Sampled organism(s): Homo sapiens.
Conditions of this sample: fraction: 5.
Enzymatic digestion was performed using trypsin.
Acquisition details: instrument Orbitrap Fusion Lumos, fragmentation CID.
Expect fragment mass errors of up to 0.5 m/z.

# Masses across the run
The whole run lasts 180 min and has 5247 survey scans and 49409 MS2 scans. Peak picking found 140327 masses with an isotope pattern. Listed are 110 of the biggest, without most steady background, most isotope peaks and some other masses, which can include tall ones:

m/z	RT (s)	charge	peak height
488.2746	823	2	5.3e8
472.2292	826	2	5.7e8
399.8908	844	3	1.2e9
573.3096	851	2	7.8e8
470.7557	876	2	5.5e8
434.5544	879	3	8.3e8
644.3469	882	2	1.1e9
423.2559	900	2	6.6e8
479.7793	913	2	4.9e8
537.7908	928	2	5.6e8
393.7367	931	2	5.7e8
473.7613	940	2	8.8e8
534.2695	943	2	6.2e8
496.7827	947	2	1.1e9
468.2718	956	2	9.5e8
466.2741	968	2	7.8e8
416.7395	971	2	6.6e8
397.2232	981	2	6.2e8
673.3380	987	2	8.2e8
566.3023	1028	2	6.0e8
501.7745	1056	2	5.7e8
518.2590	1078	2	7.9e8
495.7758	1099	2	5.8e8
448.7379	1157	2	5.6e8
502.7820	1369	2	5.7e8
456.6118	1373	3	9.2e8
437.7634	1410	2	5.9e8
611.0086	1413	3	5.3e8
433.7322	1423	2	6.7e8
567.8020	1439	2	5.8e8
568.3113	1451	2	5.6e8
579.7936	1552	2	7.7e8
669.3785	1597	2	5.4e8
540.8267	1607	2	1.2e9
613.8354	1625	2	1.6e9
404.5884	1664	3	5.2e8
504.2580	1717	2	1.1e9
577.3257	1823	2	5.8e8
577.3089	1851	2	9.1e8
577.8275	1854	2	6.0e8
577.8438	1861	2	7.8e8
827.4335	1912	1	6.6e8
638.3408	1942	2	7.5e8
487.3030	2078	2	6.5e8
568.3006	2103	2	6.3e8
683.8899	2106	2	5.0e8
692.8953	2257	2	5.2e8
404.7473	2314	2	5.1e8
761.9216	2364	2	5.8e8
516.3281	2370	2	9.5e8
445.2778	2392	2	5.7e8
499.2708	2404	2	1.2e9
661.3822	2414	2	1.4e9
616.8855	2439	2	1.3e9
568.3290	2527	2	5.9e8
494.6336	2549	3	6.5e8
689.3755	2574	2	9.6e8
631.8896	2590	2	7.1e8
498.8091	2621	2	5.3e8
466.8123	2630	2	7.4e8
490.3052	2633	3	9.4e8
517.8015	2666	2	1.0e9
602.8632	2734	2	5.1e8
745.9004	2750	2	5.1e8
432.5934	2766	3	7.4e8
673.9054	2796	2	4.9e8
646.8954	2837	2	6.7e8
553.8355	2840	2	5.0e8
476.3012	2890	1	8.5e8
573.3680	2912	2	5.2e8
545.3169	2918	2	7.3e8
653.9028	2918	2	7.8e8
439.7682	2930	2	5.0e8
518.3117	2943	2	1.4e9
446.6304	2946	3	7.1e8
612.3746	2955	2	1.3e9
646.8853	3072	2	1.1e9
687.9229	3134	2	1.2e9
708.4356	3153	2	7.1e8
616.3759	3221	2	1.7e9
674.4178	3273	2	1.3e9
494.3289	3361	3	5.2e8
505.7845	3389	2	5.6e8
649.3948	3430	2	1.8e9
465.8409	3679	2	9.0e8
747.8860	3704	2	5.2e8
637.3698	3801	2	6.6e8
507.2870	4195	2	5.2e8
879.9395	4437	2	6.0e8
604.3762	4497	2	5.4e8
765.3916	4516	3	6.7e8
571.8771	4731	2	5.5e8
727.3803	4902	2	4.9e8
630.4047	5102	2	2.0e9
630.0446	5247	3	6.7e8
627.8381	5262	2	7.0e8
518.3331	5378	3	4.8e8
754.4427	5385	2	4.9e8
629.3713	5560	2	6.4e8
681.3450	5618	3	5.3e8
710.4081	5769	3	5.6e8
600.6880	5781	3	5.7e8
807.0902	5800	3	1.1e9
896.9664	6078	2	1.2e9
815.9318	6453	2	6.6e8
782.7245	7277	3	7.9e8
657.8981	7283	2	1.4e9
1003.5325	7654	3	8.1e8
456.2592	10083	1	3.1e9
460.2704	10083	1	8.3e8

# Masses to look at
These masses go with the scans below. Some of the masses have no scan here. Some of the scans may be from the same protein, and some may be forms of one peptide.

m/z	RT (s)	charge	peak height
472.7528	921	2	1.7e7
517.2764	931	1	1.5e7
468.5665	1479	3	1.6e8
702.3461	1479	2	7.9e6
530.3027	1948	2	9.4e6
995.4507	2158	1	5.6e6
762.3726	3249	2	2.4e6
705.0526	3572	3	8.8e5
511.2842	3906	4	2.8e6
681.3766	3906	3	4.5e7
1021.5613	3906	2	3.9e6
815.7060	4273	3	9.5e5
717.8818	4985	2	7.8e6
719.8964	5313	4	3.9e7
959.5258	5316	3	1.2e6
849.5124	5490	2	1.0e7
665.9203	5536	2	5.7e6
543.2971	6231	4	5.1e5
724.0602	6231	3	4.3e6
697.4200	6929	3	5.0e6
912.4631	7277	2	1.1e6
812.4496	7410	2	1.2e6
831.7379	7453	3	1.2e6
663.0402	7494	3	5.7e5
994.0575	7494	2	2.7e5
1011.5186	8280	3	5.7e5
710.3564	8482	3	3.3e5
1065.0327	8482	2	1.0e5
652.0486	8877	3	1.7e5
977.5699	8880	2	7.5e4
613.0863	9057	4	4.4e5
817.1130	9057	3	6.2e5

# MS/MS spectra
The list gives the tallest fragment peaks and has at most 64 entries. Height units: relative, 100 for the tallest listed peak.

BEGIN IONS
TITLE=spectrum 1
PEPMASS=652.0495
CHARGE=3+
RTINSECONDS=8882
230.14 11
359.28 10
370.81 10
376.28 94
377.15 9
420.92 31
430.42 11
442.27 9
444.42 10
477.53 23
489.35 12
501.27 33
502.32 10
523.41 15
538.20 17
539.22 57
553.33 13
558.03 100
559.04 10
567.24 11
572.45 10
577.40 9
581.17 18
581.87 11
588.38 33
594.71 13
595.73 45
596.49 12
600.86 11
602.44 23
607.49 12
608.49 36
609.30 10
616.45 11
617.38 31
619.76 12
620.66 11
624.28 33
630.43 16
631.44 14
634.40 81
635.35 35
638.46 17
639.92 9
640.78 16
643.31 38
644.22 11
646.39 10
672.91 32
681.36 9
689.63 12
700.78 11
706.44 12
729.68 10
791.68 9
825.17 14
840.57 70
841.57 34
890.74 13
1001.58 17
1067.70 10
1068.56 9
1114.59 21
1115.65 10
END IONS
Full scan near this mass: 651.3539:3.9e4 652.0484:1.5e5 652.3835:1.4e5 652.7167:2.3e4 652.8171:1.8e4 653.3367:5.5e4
Labelled peaks: 502.32 (y4), 630.43 (y5), 840.57 (y7), 420.92 (y7 2+), 477.53 (y8 2+), 1067.70 (y9), 643.31 (b4), 1001.58 (b7), 1114.59 (b8), 558.03 (b8 2+), 890.74 (b14 2+), 825.17 (b13-H2O 2+), 501.27 (b7 2+ or a3), 646.39 (p-H2O 3+), 644.22 (b4 iso1), 841.57 (y7 iso1), 1068.56 (y9 iso1), 1115.65 (b8 iso1)
Top candidate: (+229.16)-IGENPFNLPLQTLIR - confident, 99%

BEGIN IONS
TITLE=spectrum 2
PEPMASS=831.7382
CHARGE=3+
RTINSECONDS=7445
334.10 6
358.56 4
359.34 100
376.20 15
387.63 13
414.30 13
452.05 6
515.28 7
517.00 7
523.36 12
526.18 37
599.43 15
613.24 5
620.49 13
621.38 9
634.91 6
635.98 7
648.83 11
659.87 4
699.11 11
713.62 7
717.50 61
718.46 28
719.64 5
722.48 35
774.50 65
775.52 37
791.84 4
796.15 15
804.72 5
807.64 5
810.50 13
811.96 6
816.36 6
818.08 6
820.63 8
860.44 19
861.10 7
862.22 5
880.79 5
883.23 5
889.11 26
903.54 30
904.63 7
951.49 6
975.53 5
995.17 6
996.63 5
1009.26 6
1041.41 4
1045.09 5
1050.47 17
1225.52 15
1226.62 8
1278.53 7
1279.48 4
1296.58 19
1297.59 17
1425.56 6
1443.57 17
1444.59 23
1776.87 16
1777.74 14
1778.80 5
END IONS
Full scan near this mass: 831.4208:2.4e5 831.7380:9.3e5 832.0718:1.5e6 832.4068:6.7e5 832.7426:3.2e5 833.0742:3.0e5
Labelled peaks: 376.20 (y1), 523.36 (y2), 620.49 (y3), 717.50 (y4), 774.50 (y5), 903.54 (y6), 1050.47 (y7), 526.18 (y7 2+), 599.43 (y8 2+), 634.91 (y9 2+), 414.30 (b2), 515.28 (b3), 1225.52 (b10), 613.24 (b10 2+), 1296.58 (b11), 648.83 (b11 2+), 1443.57 (b12), 722.48 (b12 2+), 796.15 (b13 2+), 1776.87 (b15), 889.11 (b15 2+), 1278.53 (b11-H2O), 1425.56 (b12-H2O), 975.53 (a8), 359.34 (y4 2+ or y1-NH3), 387.63 (y5 2+ or b6 2+), 860.44 (y13 2+ or b14 2+), 718.46 (y4 iso1), 775.52 (y5 iso1), 904.63 (y6 iso1), 1226.62 (b10 iso1), 1279.48 (b11-H2O iso1), 1297.59 (b11 iso1), 1777.74 (b15 iso1)
Top candidate: (+229.16)-LATGSDDNC(+47.98)AAFFEGPPFK(+229.16) - tentative, 55%

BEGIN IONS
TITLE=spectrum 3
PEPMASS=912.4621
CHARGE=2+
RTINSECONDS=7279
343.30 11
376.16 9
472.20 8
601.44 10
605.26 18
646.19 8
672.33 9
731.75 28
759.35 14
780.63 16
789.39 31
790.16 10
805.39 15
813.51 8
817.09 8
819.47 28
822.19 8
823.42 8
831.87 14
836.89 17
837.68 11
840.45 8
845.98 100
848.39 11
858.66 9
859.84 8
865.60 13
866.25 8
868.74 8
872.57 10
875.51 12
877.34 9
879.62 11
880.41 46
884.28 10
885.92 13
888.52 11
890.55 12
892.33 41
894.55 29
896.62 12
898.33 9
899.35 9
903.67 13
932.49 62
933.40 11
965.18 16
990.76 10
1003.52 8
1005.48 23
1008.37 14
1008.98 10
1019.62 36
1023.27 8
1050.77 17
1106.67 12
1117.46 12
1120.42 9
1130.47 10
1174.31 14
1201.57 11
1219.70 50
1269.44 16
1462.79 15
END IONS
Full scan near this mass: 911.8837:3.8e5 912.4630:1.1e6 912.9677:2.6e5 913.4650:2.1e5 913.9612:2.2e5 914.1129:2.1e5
Labelled peaks: 605.26 (y5), 805.39 (y7), 892.33 (y8), 1005.48 (y9), 343.30 (b1), 672.33 (b4), 819.47 (b5), 932.49 (b6), 1019.62 (b7), 1106.67 (b8), 1219.70 (b9), 1462.79 (b11), 903.67 (p-H2O 2+), 933.40 (b6 iso1)
Top candidate: (+229.16)-ISQNFLSSINEDID - confident, 99%

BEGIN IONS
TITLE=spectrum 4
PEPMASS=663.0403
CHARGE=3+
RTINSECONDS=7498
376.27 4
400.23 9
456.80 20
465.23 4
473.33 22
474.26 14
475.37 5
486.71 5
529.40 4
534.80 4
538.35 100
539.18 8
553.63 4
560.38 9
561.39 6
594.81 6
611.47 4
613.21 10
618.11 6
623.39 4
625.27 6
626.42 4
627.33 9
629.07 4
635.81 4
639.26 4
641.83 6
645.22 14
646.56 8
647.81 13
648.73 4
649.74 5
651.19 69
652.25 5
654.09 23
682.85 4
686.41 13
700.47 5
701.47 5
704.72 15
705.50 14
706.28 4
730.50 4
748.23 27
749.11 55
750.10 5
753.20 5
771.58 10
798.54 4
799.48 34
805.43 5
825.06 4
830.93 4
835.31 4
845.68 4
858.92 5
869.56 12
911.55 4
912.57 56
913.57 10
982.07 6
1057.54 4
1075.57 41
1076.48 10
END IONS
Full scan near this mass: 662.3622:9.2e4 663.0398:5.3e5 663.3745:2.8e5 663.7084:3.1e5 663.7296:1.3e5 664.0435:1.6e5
Labelled peaks: 1075.57 (y9), 538.35 (y9 2+), 594.81 (y10 2+), 651.19 (y11 2+), 686.41 (b4), 799.48 (b5), 400.23 (b5 2+), 912.57 (b6), 456.80 (b6 2+), 869.56 (b13-H2O 2+), 771.58 (b11 2+ or a5), 913.57 (b6 iso1), 1076.48 (y9 iso1)
Top candidate: (+229.16)-LEDVLIPEQQFTLGR - fairly confident, 90%

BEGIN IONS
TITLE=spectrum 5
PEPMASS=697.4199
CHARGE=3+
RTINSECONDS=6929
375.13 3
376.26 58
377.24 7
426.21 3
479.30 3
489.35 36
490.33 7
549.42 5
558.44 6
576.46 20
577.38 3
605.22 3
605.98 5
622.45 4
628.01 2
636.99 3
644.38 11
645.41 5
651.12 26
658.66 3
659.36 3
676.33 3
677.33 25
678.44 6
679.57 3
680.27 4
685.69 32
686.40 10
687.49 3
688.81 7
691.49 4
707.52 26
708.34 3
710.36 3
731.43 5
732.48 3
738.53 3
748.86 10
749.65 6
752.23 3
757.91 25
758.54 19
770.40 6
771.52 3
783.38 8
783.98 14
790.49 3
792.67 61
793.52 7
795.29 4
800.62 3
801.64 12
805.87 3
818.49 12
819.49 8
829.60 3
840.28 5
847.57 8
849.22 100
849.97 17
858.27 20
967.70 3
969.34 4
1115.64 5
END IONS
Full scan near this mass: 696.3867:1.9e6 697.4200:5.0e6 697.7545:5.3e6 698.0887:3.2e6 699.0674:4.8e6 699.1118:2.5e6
Labelled peaks: 376.26 (y1), 489.35 (y2), 576.46 (y3), 677.33 (y4), 790.49 (y5), 847.57 (y6), 636.99 (y10 2+), 644.38 (b4), 731.43 (b5), 818.49 (b6), 1115.64 (b9), 651.12 (b11 2+), 707.52 (b12 2+), 757.91 (b13 2+), 801.64 (b14 2+), 858.27 (b15 2+), 748.86 (b13-H2O 2+), 792.67 (b14-H2O 2+), 849.22 (b15-H2O 2+), 377.24 (y1 iso1), 490.33 (y2 iso1), 577.38 (y3 iso1), 645.41 (b4 iso1), 678.44 (y4 iso1), 819.49 (b6 iso1)
Top candidate: (+229.16)-ISTISSPSLQGLTSLK(+229.16) - confident, 99%

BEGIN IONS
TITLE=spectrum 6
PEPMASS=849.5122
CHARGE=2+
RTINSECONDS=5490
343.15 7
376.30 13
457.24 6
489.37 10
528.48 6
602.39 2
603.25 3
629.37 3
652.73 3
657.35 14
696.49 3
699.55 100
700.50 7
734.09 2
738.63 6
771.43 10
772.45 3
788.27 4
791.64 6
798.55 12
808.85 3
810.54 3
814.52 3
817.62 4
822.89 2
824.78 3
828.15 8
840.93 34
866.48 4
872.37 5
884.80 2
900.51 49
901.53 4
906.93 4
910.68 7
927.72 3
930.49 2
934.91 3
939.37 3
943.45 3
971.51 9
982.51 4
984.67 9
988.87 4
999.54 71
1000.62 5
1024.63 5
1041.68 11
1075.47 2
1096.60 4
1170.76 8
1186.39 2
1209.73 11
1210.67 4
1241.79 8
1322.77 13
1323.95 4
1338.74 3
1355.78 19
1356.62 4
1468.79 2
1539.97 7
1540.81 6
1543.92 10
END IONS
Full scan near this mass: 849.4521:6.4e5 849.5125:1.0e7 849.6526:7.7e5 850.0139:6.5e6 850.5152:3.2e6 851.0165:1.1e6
Labelled peaks: 376.30 (y1), 489.37 (y2), 602.39 (y3), 699.55 (y4), 798.55 (y5), 927.72 (y6), 1041.68 (y7), 1170.76 (y8), 1241.79 (y9), 1355.78 (y10), 343.15 (b1), 457.24 (b2), 528.48 (b3), 657.35 (b4), 771.43 (b5), 900.51 (b6), 999.54 (b7), 1096.60 (b8), 1209.73 (b9), 1322.77 (b10), 910.68 (y6-NH3), 1024.63 (y7-NH3), 1338.74 (y10-NH3), 982.51 (b7-NH3), 629.37 (a4), 971.51 (a7), 840.93 (p-H2O 2+), 700.50 (y4 iso1), 772.45 (b5 iso1), 901.53 (b6 iso1), 1000.62 (b7 iso1), 1210.67 (b9 iso1), 1323.95 (b10 iso1), 1356.62 (y10 iso1)
Top candidate: (+229.16)-INAENEVPILK(+229.16) - confident, 99%

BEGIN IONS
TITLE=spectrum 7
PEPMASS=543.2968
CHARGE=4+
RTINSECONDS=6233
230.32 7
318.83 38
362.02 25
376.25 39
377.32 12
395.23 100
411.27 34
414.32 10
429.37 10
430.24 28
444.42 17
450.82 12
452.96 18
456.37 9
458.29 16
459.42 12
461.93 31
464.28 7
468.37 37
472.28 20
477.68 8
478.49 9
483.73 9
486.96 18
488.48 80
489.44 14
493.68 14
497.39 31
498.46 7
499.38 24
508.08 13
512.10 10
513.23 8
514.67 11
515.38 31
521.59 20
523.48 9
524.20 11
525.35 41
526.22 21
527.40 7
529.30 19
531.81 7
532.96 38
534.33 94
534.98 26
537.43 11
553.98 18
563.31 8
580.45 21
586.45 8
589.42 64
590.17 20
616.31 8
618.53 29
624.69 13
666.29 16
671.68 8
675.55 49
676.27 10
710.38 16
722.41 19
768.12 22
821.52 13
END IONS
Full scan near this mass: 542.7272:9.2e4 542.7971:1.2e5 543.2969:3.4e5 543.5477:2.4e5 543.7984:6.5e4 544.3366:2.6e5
Labelled peaks: 376.25 (y1), 318.83 (y3 2+), 468.37 (y6 2+), 532.96 (y7 2+), 589.42 (y8 2+), 675.55 (y10 2+), 722.41 (b4), 821.52 (b5), 497.39 (b7 2+), 553.98 (b8 2+), 768.12 (b12 2+), 488.48 (b7-H2O 2+), 377.32 (y1 iso1)
Top candidate: (+229.16)-SEYLVTALEPDSPYK(+229.16) - confident, 99%

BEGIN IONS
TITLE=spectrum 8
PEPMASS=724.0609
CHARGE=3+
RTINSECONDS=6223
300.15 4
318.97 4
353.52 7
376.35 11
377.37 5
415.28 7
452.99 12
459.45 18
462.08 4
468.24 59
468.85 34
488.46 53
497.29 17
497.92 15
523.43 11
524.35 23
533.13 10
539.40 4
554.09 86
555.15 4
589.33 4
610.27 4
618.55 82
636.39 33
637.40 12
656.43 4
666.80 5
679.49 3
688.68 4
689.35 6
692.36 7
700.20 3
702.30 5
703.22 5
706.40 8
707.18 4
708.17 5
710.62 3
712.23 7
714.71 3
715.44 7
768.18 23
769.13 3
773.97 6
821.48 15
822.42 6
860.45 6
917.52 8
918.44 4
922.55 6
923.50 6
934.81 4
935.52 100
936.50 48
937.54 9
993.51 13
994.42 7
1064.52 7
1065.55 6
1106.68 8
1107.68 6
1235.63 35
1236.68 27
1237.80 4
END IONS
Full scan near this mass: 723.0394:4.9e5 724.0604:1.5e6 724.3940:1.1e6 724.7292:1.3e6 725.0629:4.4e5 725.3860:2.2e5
Same neutral mass as scan 7, in a different charge state and at about the same time. Recurring here: that scan's b5, b7 2+, b8 2+, b12 2+, y1, y6 2+, y7 2+ and y8 2+.
Labelled peaks: 376.35 (y1), 539.40 (y2), 636.39 (y3), 935.52 (y6), 468.24 (y6 2+), 1064.52 (y7), 533.13 (y7 2+), 589.33 (y8 2+), 821.48 (b5), 922.55 (b6), 993.51 (b7), 497.29 (b7 2+), 1106.68 (b8), 554.09 (b8 2+), 1235.63 (b9), 618.55 (b9 2+), 768.18 (b12 2+), 706.40 (y4-NH3), 917.52 (y6-H2O), 488.46 (b7-H2O 2+), 637.40 (y3 iso1), 822.42 (b5 iso1), 936.50 (y6 iso1), 994.42 (b7 iso1), 1065.55 (y7 iso1), 1107.68 (b8 iso1), 1236.68 (b9 iso1)
Top candidate: (+229.16)-SEYLVTALEPDSPYK(+229.16) - confident, 99%

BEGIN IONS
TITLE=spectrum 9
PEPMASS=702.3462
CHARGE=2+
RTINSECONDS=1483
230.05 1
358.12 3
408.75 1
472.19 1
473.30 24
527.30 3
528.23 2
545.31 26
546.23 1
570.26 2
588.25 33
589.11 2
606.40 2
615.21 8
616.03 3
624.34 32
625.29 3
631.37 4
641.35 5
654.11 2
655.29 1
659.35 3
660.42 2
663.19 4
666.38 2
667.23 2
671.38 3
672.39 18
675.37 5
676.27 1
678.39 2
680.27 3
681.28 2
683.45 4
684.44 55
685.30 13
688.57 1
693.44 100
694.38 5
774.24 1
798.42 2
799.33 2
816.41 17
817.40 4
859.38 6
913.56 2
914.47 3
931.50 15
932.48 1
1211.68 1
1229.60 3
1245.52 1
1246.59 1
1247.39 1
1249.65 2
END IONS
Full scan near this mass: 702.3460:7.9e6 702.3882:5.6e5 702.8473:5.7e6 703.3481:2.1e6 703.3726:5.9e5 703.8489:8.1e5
Labelled peaks: 545.31 (y4), 816.41 (y6), 931.50 (y7), 358.12 (b2), 473.30 (b3), 588.25 (b4), 859.38 (b6), 1229.60 (b9), 615.21 (b9 2+), 527.30 (y4-H2O), 683.45 (y5-H2O), 684.44 (y5-NH3), 799.33 (y6-NH3), 914.47 (y7-NH3), 675.37 (a5), 693.44 (p-H2O 2+), 546.23 (y4 iso1), 589.11 (b4 iso1), 817.40 (y6 iso1), 932.48 (y7 iso1)
Top candidate: (+229.16)-GADDDRPSWR - confident, 99%

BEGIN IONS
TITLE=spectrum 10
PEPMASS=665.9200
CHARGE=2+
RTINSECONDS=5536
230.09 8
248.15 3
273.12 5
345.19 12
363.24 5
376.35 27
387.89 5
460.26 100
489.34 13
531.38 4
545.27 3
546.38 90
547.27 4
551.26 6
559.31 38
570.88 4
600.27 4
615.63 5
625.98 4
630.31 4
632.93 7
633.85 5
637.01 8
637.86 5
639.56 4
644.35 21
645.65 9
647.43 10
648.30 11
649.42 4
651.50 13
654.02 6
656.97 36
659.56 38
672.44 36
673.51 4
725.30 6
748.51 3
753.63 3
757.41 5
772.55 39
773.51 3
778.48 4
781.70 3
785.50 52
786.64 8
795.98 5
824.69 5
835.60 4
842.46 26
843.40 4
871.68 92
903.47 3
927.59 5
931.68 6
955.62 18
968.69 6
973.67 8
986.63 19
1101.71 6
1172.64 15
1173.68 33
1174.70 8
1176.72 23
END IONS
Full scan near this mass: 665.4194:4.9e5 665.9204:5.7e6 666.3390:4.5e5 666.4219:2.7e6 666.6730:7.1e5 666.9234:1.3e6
Labelled peaks: 376.35 (y1), 489.34 (y2), 546.38 (y3), 659.56 (y4), 772.55 (y5), 871.68 (y6), 986.63 (y7), 345.19 (b1), 460.26 (b2), 559.31 (b3), 672.44 (b4), 785.50 (b5), 842.46 (b6), 955.62 (b7), 968.69 (y7-H2O), 531.38 (a3), 644.35 (a4), 927.59 (a7), 656.97 (p-H2O 2+), 547.27 (y3 iso1), 673.51 (b4 iso1), 773.51 (y5 iso1), 786.64 (b5 iso1), 843.40 (b6 iso1)
Top candidate: (+229.16)-DDVLIGLK(+229.16) - confident, 99%

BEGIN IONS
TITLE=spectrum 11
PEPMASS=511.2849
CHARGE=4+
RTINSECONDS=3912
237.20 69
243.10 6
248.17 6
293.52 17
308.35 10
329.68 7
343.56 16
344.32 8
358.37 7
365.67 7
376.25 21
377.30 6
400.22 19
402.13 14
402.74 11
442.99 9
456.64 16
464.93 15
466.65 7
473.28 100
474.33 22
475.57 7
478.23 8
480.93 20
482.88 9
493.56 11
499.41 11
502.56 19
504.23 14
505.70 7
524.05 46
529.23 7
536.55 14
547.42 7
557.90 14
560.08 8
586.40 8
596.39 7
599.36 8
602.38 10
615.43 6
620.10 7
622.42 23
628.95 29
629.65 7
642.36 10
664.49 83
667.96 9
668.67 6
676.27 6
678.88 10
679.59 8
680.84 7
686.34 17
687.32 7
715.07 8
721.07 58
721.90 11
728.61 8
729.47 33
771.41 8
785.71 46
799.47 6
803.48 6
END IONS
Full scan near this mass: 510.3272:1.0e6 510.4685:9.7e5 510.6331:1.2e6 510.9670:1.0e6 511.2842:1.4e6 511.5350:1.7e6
Labelled peaks: 376.25 (y1), 473.28 (y2), 237.20 (y2 2+), 602.38 (y3), 493.56 (y7 2+), 557.90 (y8 2+), 622.42 (y9 2+), 678.88 (y10 2+), 615.43 (b3), 686.34 (b4), 799.47 (b5), 529.23 (b7 2+), 628.95 (b9 2+), 664.49 (b10 2+), 721.07 (b11 2+), 785.71 (b12 2+), 377.30 (y1 iso1), 474.33 (y2 iso1), 687.32 (b4 iso1)
Top candidate: (+229.16)-QQEALEEQAALEPK(+229.16) - confident, 99%

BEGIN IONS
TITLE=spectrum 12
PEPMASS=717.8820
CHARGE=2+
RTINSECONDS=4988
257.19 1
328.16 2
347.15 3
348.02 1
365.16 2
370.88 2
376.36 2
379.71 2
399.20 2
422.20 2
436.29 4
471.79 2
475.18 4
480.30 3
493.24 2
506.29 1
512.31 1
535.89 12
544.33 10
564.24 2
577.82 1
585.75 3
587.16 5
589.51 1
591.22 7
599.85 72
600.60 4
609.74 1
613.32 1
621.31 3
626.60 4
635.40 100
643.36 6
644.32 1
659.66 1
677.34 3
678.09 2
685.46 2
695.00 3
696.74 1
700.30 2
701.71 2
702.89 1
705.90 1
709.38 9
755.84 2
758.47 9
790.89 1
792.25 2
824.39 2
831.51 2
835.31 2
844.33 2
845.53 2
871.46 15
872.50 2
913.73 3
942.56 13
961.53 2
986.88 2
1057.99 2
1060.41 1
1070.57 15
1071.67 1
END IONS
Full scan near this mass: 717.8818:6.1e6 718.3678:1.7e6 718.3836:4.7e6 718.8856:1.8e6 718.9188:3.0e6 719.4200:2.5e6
Labelled peaks: 564.24 (y5), 677.34 (y6), 643.36 (b3), 758.47 (b4), 871.46 (b5), 942.56 (b6), 471.79 (b6 2+), 1070.57 (b7), 535.89 (b7 2+), 599.85 (b8 2+), 635.40 (b9 2+), 347.15 (y3-H2O), 475.18 (y4-H2O), 644.32 (b3 iso1), 872.50 (b5 iso1), 1071.67 (b7 iso1)
Top candidate: (+229.16)-LYHDIAQQAF - confident, 99%

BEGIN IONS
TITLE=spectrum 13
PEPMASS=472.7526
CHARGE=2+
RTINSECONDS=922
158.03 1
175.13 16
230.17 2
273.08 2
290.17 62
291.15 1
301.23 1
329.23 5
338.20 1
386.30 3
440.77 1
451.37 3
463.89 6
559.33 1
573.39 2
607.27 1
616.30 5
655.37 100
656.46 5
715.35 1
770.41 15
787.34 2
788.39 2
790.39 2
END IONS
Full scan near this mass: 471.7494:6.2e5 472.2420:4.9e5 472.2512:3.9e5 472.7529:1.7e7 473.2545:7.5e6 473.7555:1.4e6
Labelled peaks: 175.13 (y1), 290.17 (y2), 616.30 (y6), 329.23 (b1), 386.30 (b2), 655.37 (b5), 770.41 (b6), 273.08 (y2-NH3), 301.23 (a1), 463.89 (p-H2O 2+), 656.46 (b5 iso1)
Top candidate: (+229.16)-VGPGDDR - leaning, 80%

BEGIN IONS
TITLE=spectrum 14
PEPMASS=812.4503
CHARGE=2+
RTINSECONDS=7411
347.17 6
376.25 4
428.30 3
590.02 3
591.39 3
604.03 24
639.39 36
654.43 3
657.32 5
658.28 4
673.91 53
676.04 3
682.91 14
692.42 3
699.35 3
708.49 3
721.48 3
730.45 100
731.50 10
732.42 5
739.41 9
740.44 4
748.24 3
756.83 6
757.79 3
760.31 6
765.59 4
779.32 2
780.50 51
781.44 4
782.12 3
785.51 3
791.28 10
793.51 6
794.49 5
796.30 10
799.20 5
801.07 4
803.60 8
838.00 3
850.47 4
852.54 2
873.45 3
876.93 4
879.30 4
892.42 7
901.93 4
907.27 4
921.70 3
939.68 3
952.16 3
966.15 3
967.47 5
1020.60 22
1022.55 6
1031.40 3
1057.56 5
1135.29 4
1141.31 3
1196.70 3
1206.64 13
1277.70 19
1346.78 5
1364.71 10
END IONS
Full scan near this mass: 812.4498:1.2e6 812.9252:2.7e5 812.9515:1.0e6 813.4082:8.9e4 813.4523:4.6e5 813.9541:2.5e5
Labelled peaks: 347.17 (y3), 1196.70 (y10), 428.30 (b2), 591.39 (b3), 692.42 (b4), 779.32 (b5), 892.42 (b6), 1020.60 (b7), 1206.64 (b8), 1277.70 (b9), 1364.71 (b10), 1346.78 (b10-H2O), 803.60 (p-H2O 2+)
Top candidate: (+229.16)-VVYTSLQWASLQ - confident, 99%

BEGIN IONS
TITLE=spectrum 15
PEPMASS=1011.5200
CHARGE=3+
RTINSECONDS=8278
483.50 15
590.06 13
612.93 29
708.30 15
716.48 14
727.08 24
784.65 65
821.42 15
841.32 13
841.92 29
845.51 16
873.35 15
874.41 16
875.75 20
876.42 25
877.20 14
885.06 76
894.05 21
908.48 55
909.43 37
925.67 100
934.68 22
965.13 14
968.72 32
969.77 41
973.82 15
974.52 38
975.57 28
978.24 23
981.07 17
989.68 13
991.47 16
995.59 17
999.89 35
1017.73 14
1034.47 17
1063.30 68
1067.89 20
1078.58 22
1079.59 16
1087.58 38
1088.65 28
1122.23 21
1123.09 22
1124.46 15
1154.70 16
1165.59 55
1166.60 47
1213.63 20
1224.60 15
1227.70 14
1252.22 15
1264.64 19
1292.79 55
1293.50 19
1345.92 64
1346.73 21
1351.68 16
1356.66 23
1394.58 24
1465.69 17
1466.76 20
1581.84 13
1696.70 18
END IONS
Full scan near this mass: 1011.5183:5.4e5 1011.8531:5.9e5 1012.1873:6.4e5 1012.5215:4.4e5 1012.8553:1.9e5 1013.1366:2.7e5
Labelled peaks: 708.30 (y6), 821.42 (y7), 908.48 (y8), 1078.58 (y10), 1165.59 (y11), 1264.64 (y12), 1351.68 (y13), 1465.69 (y14), 973.82 (y18 2+), 1345.92 (y24 2+), 716.48 (b4), 845.51 (b5), 974.52 (b6), 1087.58 (b7), 1224.60 (b8), 612.93 (b8 2+), 727.08 (b10 2+), 784.65 (b11 2+), 841.92 (b12 2+), 885.06 (b13 2+), 934.68 (b14 2+), 978.24 (b15 2+), 1063.30 (b17 2+), 1227.70 (b20 2+), 1356.66 (b23 2+), 925.67 (b14-H2O 2+), 909.43 (y8 iso1), 975.57 (b6 iso1), 1079.59 (y10 iso1), 1088.65 (b7 iso1), 1166.60 (y11 iso1), 1466.76 (y14 iso1)
Top candidate: (+229.16)-IPYLEELHLDDNSVSAVSIEEGAFR - confident, 99%

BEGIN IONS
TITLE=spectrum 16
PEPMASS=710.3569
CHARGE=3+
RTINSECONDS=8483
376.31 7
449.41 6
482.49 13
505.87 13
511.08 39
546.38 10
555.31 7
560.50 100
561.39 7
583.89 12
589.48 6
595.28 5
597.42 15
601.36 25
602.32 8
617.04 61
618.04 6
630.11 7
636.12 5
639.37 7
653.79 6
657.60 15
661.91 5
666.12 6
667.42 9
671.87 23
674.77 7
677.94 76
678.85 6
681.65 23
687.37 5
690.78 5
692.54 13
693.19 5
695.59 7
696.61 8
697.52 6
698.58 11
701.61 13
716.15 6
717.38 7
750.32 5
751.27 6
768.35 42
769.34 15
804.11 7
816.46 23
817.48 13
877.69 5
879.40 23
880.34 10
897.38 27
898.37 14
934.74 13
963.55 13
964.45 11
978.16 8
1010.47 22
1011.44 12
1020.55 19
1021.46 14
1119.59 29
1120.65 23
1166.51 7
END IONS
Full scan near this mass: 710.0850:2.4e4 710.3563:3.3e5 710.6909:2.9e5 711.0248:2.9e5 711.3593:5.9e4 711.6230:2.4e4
Labelled peaks: 601.36 (y5), 768.35 (y6), 897.38 (y7), 1010.47 (y8), 505.87 (y8 2+), 555.31 (y9 2+), 1166.51 (y10), 583.89 (y10 2+), 657.60 (y11 2+), 589.48 (b3), 717.38 (b4), 816.46 (b5), 963.55 (b6), 1020.55 (b7), 511.08 (b7 2+), 1119.59 (b8), 560.50 (b8 2+), 617.04 (b9 2+), 681.65 (b10 2+), 934.74 (b14 2+), 978.16 (b15 2+), 750.32 (y6-H2O), 751.27 (y6-NH3), 879.40 (y7-H2O), 546.38 (y9-H2O 2+), 677.94 (p-H3PO4 3+), 602.32 (y5 iso1), 769.34 (y6 iso1), 817.48 (b5 iso1), 898.37 (y7 iso1), 1011.44 (y8 iso1), 1021.46 (b7 iso1), 1120.65 (b8 iso1)
Top candidate: (+229.16)-MIDQVFGVLES(+79.97)PELSR - confident, 98%

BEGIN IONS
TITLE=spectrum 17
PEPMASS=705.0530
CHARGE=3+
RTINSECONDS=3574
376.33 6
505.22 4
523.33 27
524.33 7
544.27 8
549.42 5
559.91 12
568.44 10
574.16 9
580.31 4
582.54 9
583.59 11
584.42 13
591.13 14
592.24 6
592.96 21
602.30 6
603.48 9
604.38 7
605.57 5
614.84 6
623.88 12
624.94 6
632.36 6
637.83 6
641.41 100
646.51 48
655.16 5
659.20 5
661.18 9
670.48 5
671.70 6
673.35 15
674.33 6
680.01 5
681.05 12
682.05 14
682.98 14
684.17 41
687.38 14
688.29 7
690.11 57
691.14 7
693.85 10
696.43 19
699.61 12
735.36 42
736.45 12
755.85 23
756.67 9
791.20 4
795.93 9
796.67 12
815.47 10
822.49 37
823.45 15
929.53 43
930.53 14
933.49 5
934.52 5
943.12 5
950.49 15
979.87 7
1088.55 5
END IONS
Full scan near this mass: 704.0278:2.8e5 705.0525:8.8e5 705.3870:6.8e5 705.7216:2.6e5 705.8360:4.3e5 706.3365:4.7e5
Labelled peaks: 376.33 (y1), 523.33 (y2), 735.36 (y4), 822.49 (y5), 950.49 (y6), 592.96 (y8 2+), 815.47 (b6), 929.53 (b7), 582.54 (b9 2+), 646.51 (b10 2+), 690.11 (b11 2+), 795.93 (b13 2+), 933.49 (y6-NH3), 681.05 (b11-H2O 2+), 524.33 (y2 iso1), 736.45 (y4 iso1), 823.45 (y5 iso1), 930.53 (b7 iso1)
Top candidate: (+229.16)-VSQSALNPHQSPDFK(+229.16) - confident, 99%

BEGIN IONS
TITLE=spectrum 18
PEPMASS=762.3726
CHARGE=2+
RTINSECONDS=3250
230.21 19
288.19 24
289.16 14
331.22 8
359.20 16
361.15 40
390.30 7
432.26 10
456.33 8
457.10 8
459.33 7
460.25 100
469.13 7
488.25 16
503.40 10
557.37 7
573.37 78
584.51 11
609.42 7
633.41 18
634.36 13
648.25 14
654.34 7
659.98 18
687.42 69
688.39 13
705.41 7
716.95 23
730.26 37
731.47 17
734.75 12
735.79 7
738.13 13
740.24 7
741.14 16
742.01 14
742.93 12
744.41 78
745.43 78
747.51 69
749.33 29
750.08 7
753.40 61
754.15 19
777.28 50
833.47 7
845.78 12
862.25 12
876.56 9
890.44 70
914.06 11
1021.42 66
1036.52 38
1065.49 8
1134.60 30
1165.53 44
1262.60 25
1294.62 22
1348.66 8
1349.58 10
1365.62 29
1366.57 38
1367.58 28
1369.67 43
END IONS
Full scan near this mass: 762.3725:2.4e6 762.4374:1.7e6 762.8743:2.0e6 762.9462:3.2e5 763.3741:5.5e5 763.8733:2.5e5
Labelled peaks: 390.30 (y3), 503.40 (y4), 634.36 (y5), 747.51 (y6), 876.56 (y7), 1036.52 (y8), 1165.53 (y9), 359.20 (b1), 488.25 (b2), 648.25 (b3), 777.28 (b4), 890.44 (b5), 1021.42 (b6), 1134.60 (b7), 1262.60 (b8), 1349.58 (b9), 331.22 (a1), 460.25 (a2), 749.33 (a4), 753.40 (p-H2O 2+)
Top candidate: (+229.16)-EEC(+57.02)ELMLQSR - confident, 99%

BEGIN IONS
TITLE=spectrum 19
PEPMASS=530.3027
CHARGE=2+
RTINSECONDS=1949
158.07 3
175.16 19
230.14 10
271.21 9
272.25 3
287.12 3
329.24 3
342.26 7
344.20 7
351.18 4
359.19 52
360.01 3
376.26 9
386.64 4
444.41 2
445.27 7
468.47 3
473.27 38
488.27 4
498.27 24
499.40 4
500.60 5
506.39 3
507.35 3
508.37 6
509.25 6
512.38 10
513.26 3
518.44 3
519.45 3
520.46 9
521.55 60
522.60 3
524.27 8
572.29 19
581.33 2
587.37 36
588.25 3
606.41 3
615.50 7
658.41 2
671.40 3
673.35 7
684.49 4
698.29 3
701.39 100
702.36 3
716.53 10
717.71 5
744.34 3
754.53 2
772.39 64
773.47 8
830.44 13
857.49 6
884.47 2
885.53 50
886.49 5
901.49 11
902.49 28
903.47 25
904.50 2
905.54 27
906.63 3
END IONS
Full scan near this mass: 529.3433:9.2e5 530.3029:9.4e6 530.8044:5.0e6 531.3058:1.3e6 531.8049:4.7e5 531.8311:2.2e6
Labelled peaks: 175.16 (y1), 359.19 (y3), 488.27 (y4), 587.37 (y5), 716.53 (y6), 344.20 (b1), 473.27 (b2), 572.29 (b3), 701.39 (b4), 772.39 (b5), 885.53 (b6), 158.07 (y1-NH3), 271.21 (y2-NH3), 342.26 (y3-NH3), 445.27 (a2), 673.35 (a4), 857.49 (a6), 521.55 (p-H2O 2+), 360.01 (y3 iso1), 588.25 (y5 iso1), 702.36 (b4 iso1), 717.71 (y6 iso1), 773.47 (b5 iso1), 886.49 (b6 iso1)
Top candidate: (+229.16)-NEVEALR - confident, 99%

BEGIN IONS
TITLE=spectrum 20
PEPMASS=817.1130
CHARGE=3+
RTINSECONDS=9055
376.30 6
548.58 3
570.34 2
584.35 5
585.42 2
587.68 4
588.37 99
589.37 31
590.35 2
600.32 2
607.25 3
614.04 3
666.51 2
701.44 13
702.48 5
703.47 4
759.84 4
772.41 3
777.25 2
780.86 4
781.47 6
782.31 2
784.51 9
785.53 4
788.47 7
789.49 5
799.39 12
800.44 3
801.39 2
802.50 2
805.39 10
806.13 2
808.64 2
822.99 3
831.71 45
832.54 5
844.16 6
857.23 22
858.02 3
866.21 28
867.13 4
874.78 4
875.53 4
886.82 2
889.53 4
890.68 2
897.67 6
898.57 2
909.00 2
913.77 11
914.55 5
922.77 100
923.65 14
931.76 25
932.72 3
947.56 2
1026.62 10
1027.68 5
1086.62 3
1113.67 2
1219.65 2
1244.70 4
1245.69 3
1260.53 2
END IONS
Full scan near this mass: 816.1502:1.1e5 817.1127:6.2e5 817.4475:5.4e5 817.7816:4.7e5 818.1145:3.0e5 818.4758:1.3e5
Labelled peaks: 376.30 (y1), 588.37 (y3), 701.44 (y4), 788.47 (y5), 889.53 (y6), 584.35 (b3), 784.51 (b5), 897.67 (b6), 1026.62 (b7), 1113.67 (b8), 1244.70 (b9), 666.51 (b10 2+), 831.71 (b13 2+), 931.76 (b15 2+), 570.34 (y3-H2O), 866.21 (b14-H2O 2+), 922.77 (b15-H2O 2+), 585.42 (b3 iso1), 589.37 (y3 iso1), 702.48 (y4 iso1), 785.53 (b5 iso1), 890.68 (y6 iso1), 898.57 (b6 iso1), 1027.68 (b7 iso1), 1245.69 (b9 iso1)
Top candidate: (+229.16)-QIISILESMSNDTSLPDK(+229.16) - confident, 99%

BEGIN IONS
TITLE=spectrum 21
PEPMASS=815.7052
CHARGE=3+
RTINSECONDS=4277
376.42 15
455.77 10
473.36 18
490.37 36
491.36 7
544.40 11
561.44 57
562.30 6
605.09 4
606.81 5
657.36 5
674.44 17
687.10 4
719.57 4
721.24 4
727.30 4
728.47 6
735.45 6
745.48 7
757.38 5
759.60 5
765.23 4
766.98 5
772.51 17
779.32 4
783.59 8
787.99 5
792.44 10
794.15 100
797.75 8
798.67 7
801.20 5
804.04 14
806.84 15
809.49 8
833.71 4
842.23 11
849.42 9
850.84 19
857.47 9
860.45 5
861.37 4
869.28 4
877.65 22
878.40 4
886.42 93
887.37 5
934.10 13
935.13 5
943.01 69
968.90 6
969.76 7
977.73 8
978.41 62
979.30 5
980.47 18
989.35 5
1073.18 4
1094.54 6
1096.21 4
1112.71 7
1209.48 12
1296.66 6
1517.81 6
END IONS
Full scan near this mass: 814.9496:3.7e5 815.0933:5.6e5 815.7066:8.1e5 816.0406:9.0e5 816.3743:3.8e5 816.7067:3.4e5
Labelled peaks: 376.42 (y1), 490.37 (y2), 561.44 (y3), 674.44 (y4), 745.48 (y5), 860.45 (y6), 735.45 (b4), 849.42 (b5), 980.47 (b6), 1094.54 (b7), 1209.48 (b8), 1296.66 (b9), 850.84 (b12 2+), 886.42 (b13 2+), 943.01 (b14 2+), 978.41 (b15 2+), 473.36 (y2-NH3), 544.40 (y3-NH3), 728.47 (y5-NH3), 877.65 (b13-H2O 2+), 934.10 (b14-H2O 2+), 491.36 (y2 iso1), 562.30 (y3 iso1)
Top candidate: (+229.16)-DFDQNMNDSC(+57.02)EDALANK(+229.16) - confident, 99%

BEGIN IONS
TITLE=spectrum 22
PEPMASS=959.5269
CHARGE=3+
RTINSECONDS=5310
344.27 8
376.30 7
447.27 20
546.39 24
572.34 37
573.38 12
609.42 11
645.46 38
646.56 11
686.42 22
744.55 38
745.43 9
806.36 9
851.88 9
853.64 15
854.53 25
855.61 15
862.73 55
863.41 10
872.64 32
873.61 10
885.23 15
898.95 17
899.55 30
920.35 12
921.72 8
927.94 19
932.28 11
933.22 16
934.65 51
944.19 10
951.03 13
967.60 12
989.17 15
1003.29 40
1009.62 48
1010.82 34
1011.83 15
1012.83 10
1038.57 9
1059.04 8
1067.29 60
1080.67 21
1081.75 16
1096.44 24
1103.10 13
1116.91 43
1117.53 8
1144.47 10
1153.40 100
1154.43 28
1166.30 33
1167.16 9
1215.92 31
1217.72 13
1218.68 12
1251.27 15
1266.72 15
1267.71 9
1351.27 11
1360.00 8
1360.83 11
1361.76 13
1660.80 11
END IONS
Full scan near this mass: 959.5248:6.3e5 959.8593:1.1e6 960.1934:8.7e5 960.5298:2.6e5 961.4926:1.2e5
Labelled peaks: 376.30 (y1), 447.27 (y2), 546.39 (y3), 645.46 (y4), 744.55 (y5), 872.64 (y6), 1009.62 (y7), 1080.67 (y8), 1217.72 (y9), 609.42 (y9 2+), 806.36 (y12 2+), 862.73 (y13 2+), 920.35 (y14 2+), 1096.44 (y18 2+), 1153.40 (y19 2+), 344.27 (b1), 572.34 (b3), 686.42 (b4), 967.60 (b7), 1038.57 (b8), 1266.72 (b10), 898.95 (b14 2+), 934.65 (b15 2+), 1003.29 (b16 2+), 1067.29 (b17 2+), 1116.91 (b18 2+), 1166.30 (b19 2+), 1215.92 (b20 2+), 1251.27 (b21 2+), 853.64 (y13-H2O 2+), 854.53 (b6 or y6-H2O), 573.38 (b3 iso1), 646.56 (y4 iso1), 745.43 (y5 iso1), 873.61 (y6 iso1), 1010.82 (y7 iso1), 1081.75 (y8 iso1), 1218.68 (y9 iso1), 1267.71 (b10 iso1)
Top candidate: (+229.16)-NIDNPALADIYTEHAHQVVVAK(+229.16) - confident, 99%

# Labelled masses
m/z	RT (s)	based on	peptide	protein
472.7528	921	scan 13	(+229.16)-VGPGDDR (uncertain)	CEP170B, if the peptide is right
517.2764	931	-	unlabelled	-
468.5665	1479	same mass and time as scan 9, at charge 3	(+229.16)-GADDDRPSWR	EIF3A
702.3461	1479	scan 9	(+229.16)-GADDDRPSWR	EIF3A
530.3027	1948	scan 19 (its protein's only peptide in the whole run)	(+229.16)-NEVEALR	RABGAP1L (rests on one peptide)
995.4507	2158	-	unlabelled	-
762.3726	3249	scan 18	(+229.16)-EEC(+57.02)ELMLQSR	CEP170B
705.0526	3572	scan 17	(+229.16)-VSQSALNPHQSPDFK(+229.16)	MAP3K20
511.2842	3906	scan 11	(+229.16)-QQEALEEQAALEPK(+229.16)	CDK5RAP3
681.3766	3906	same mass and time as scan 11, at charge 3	(+229.16)-QQEALEEQAALEPK(+229.16)	CDK5RAP3
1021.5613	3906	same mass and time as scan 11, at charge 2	(+229.16)-QQEALEEQAALEPK(+229.16)	CDK5RAP3
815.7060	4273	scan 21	(+229.16)-DFDQNMNDSC(+57.02)EDALANK(+229.16)	CEP170B
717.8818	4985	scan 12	(+229.16)-LYHDIAQQAF	EIF3A
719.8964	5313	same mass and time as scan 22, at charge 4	(+229.16)-NIDNPALADIYTEHAHQVVVAK(+229.16)	WDR1
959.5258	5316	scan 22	(+229.16)-NIDNPALADIYTEHAHQVVVAK(+229.16)	WDR1
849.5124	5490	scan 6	(+229.16)-INAENEVPILK(+229.16)	CEP170B
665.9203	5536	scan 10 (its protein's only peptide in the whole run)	(+229.16)-DDVLIGLK(+229.16)	COQ2 (rests on one peptide)
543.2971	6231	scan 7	(+229.16)-SEYLVTALEPDSPYK(+229.16)	FLRT3
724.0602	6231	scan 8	(+229.16)-SEYLVTALEPDSPYK(+229.16)	FLRT3
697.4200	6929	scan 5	(+229.16)-ISTISSPSLQGLTSLK(+229.16)	FLRT3
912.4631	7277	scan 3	(+229.16)-ISQNFLSSINEDID	ABR
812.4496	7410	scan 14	(+229.16)-VVYTSLQWASLQ	TSEN34
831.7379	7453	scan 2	(+229.16)-LATGSDDNC(+47.98)AAFFEGPPFK(+229.16) (uncertain)	WDR1, if the peptide is right
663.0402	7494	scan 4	(+229.16)-LEDVLIPEQQFTLGR	TYRO3
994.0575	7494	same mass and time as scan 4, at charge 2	(+229.16)-LEDVLIPEQQFTLGR	TYRO3
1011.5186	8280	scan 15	(+229.16)-IPYLEELHLDDNSVSAVSIEEGAFR	FLRT3
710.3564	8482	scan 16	(+229.16)-MIDQVFGVLES(+79.97)PELSR	CEP170B
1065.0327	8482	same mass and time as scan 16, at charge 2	(+229.16)-MIDQVFGVLES(+79.97)PELSR	CEP170B
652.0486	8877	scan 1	(+229.16)-IGENPFNLPLQTLIR	TYRO3
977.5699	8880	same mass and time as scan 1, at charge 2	(+229.16)-IGENPFNLPLQTLIR	TYRO3
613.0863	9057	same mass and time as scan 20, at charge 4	(+229.16)-QIISILESMSNDTSLPDK(+229.16)	MAP3K20
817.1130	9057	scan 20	(+229.16)-QIISILESMSNDTSLPDK(+229.16)	MAP3K20

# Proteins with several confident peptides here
- Scans 1 and 4: 2 peptides of Tyrosine-protein kinase receptor TYRO3 (TYRO3, Q06418). These scans cover residues 508-522 and 620-634 of its 890 residues.
- Scans 5, 7, 8 and 15: 3 peptides of Leucine-rich repeat transmembrane protein FLRT3 (FLRT3, Q9NZU0). These scans cover residues 127-151, 187-202 and 462-476 of its 649 residues.
- Scans 6, 16, 18 and 21: 4 peptides of Centrosomal protein of 170 kDa protein B (CEP170B, Q9Y4F5). These scans cover residues 28-37, 587-602, 1405-1421 and 1476-1486 of its 1589 residues. Scan 13 may belong here too.
- Scans 9 and 12: 2 peptides of Eukaryotic translation initiation factor 3 subunit A (EIF3A, Q14152). These scans cover residues 173-182 and 981-990 of its 1382 residues.
- Scans 17 and 20: 2 peptides of Mitogen-activated protein kinase kinase kinase 20 (MAP3K20, Q9NYL2). These scans cover residues 255-272 and 717-731 of its 800 residues.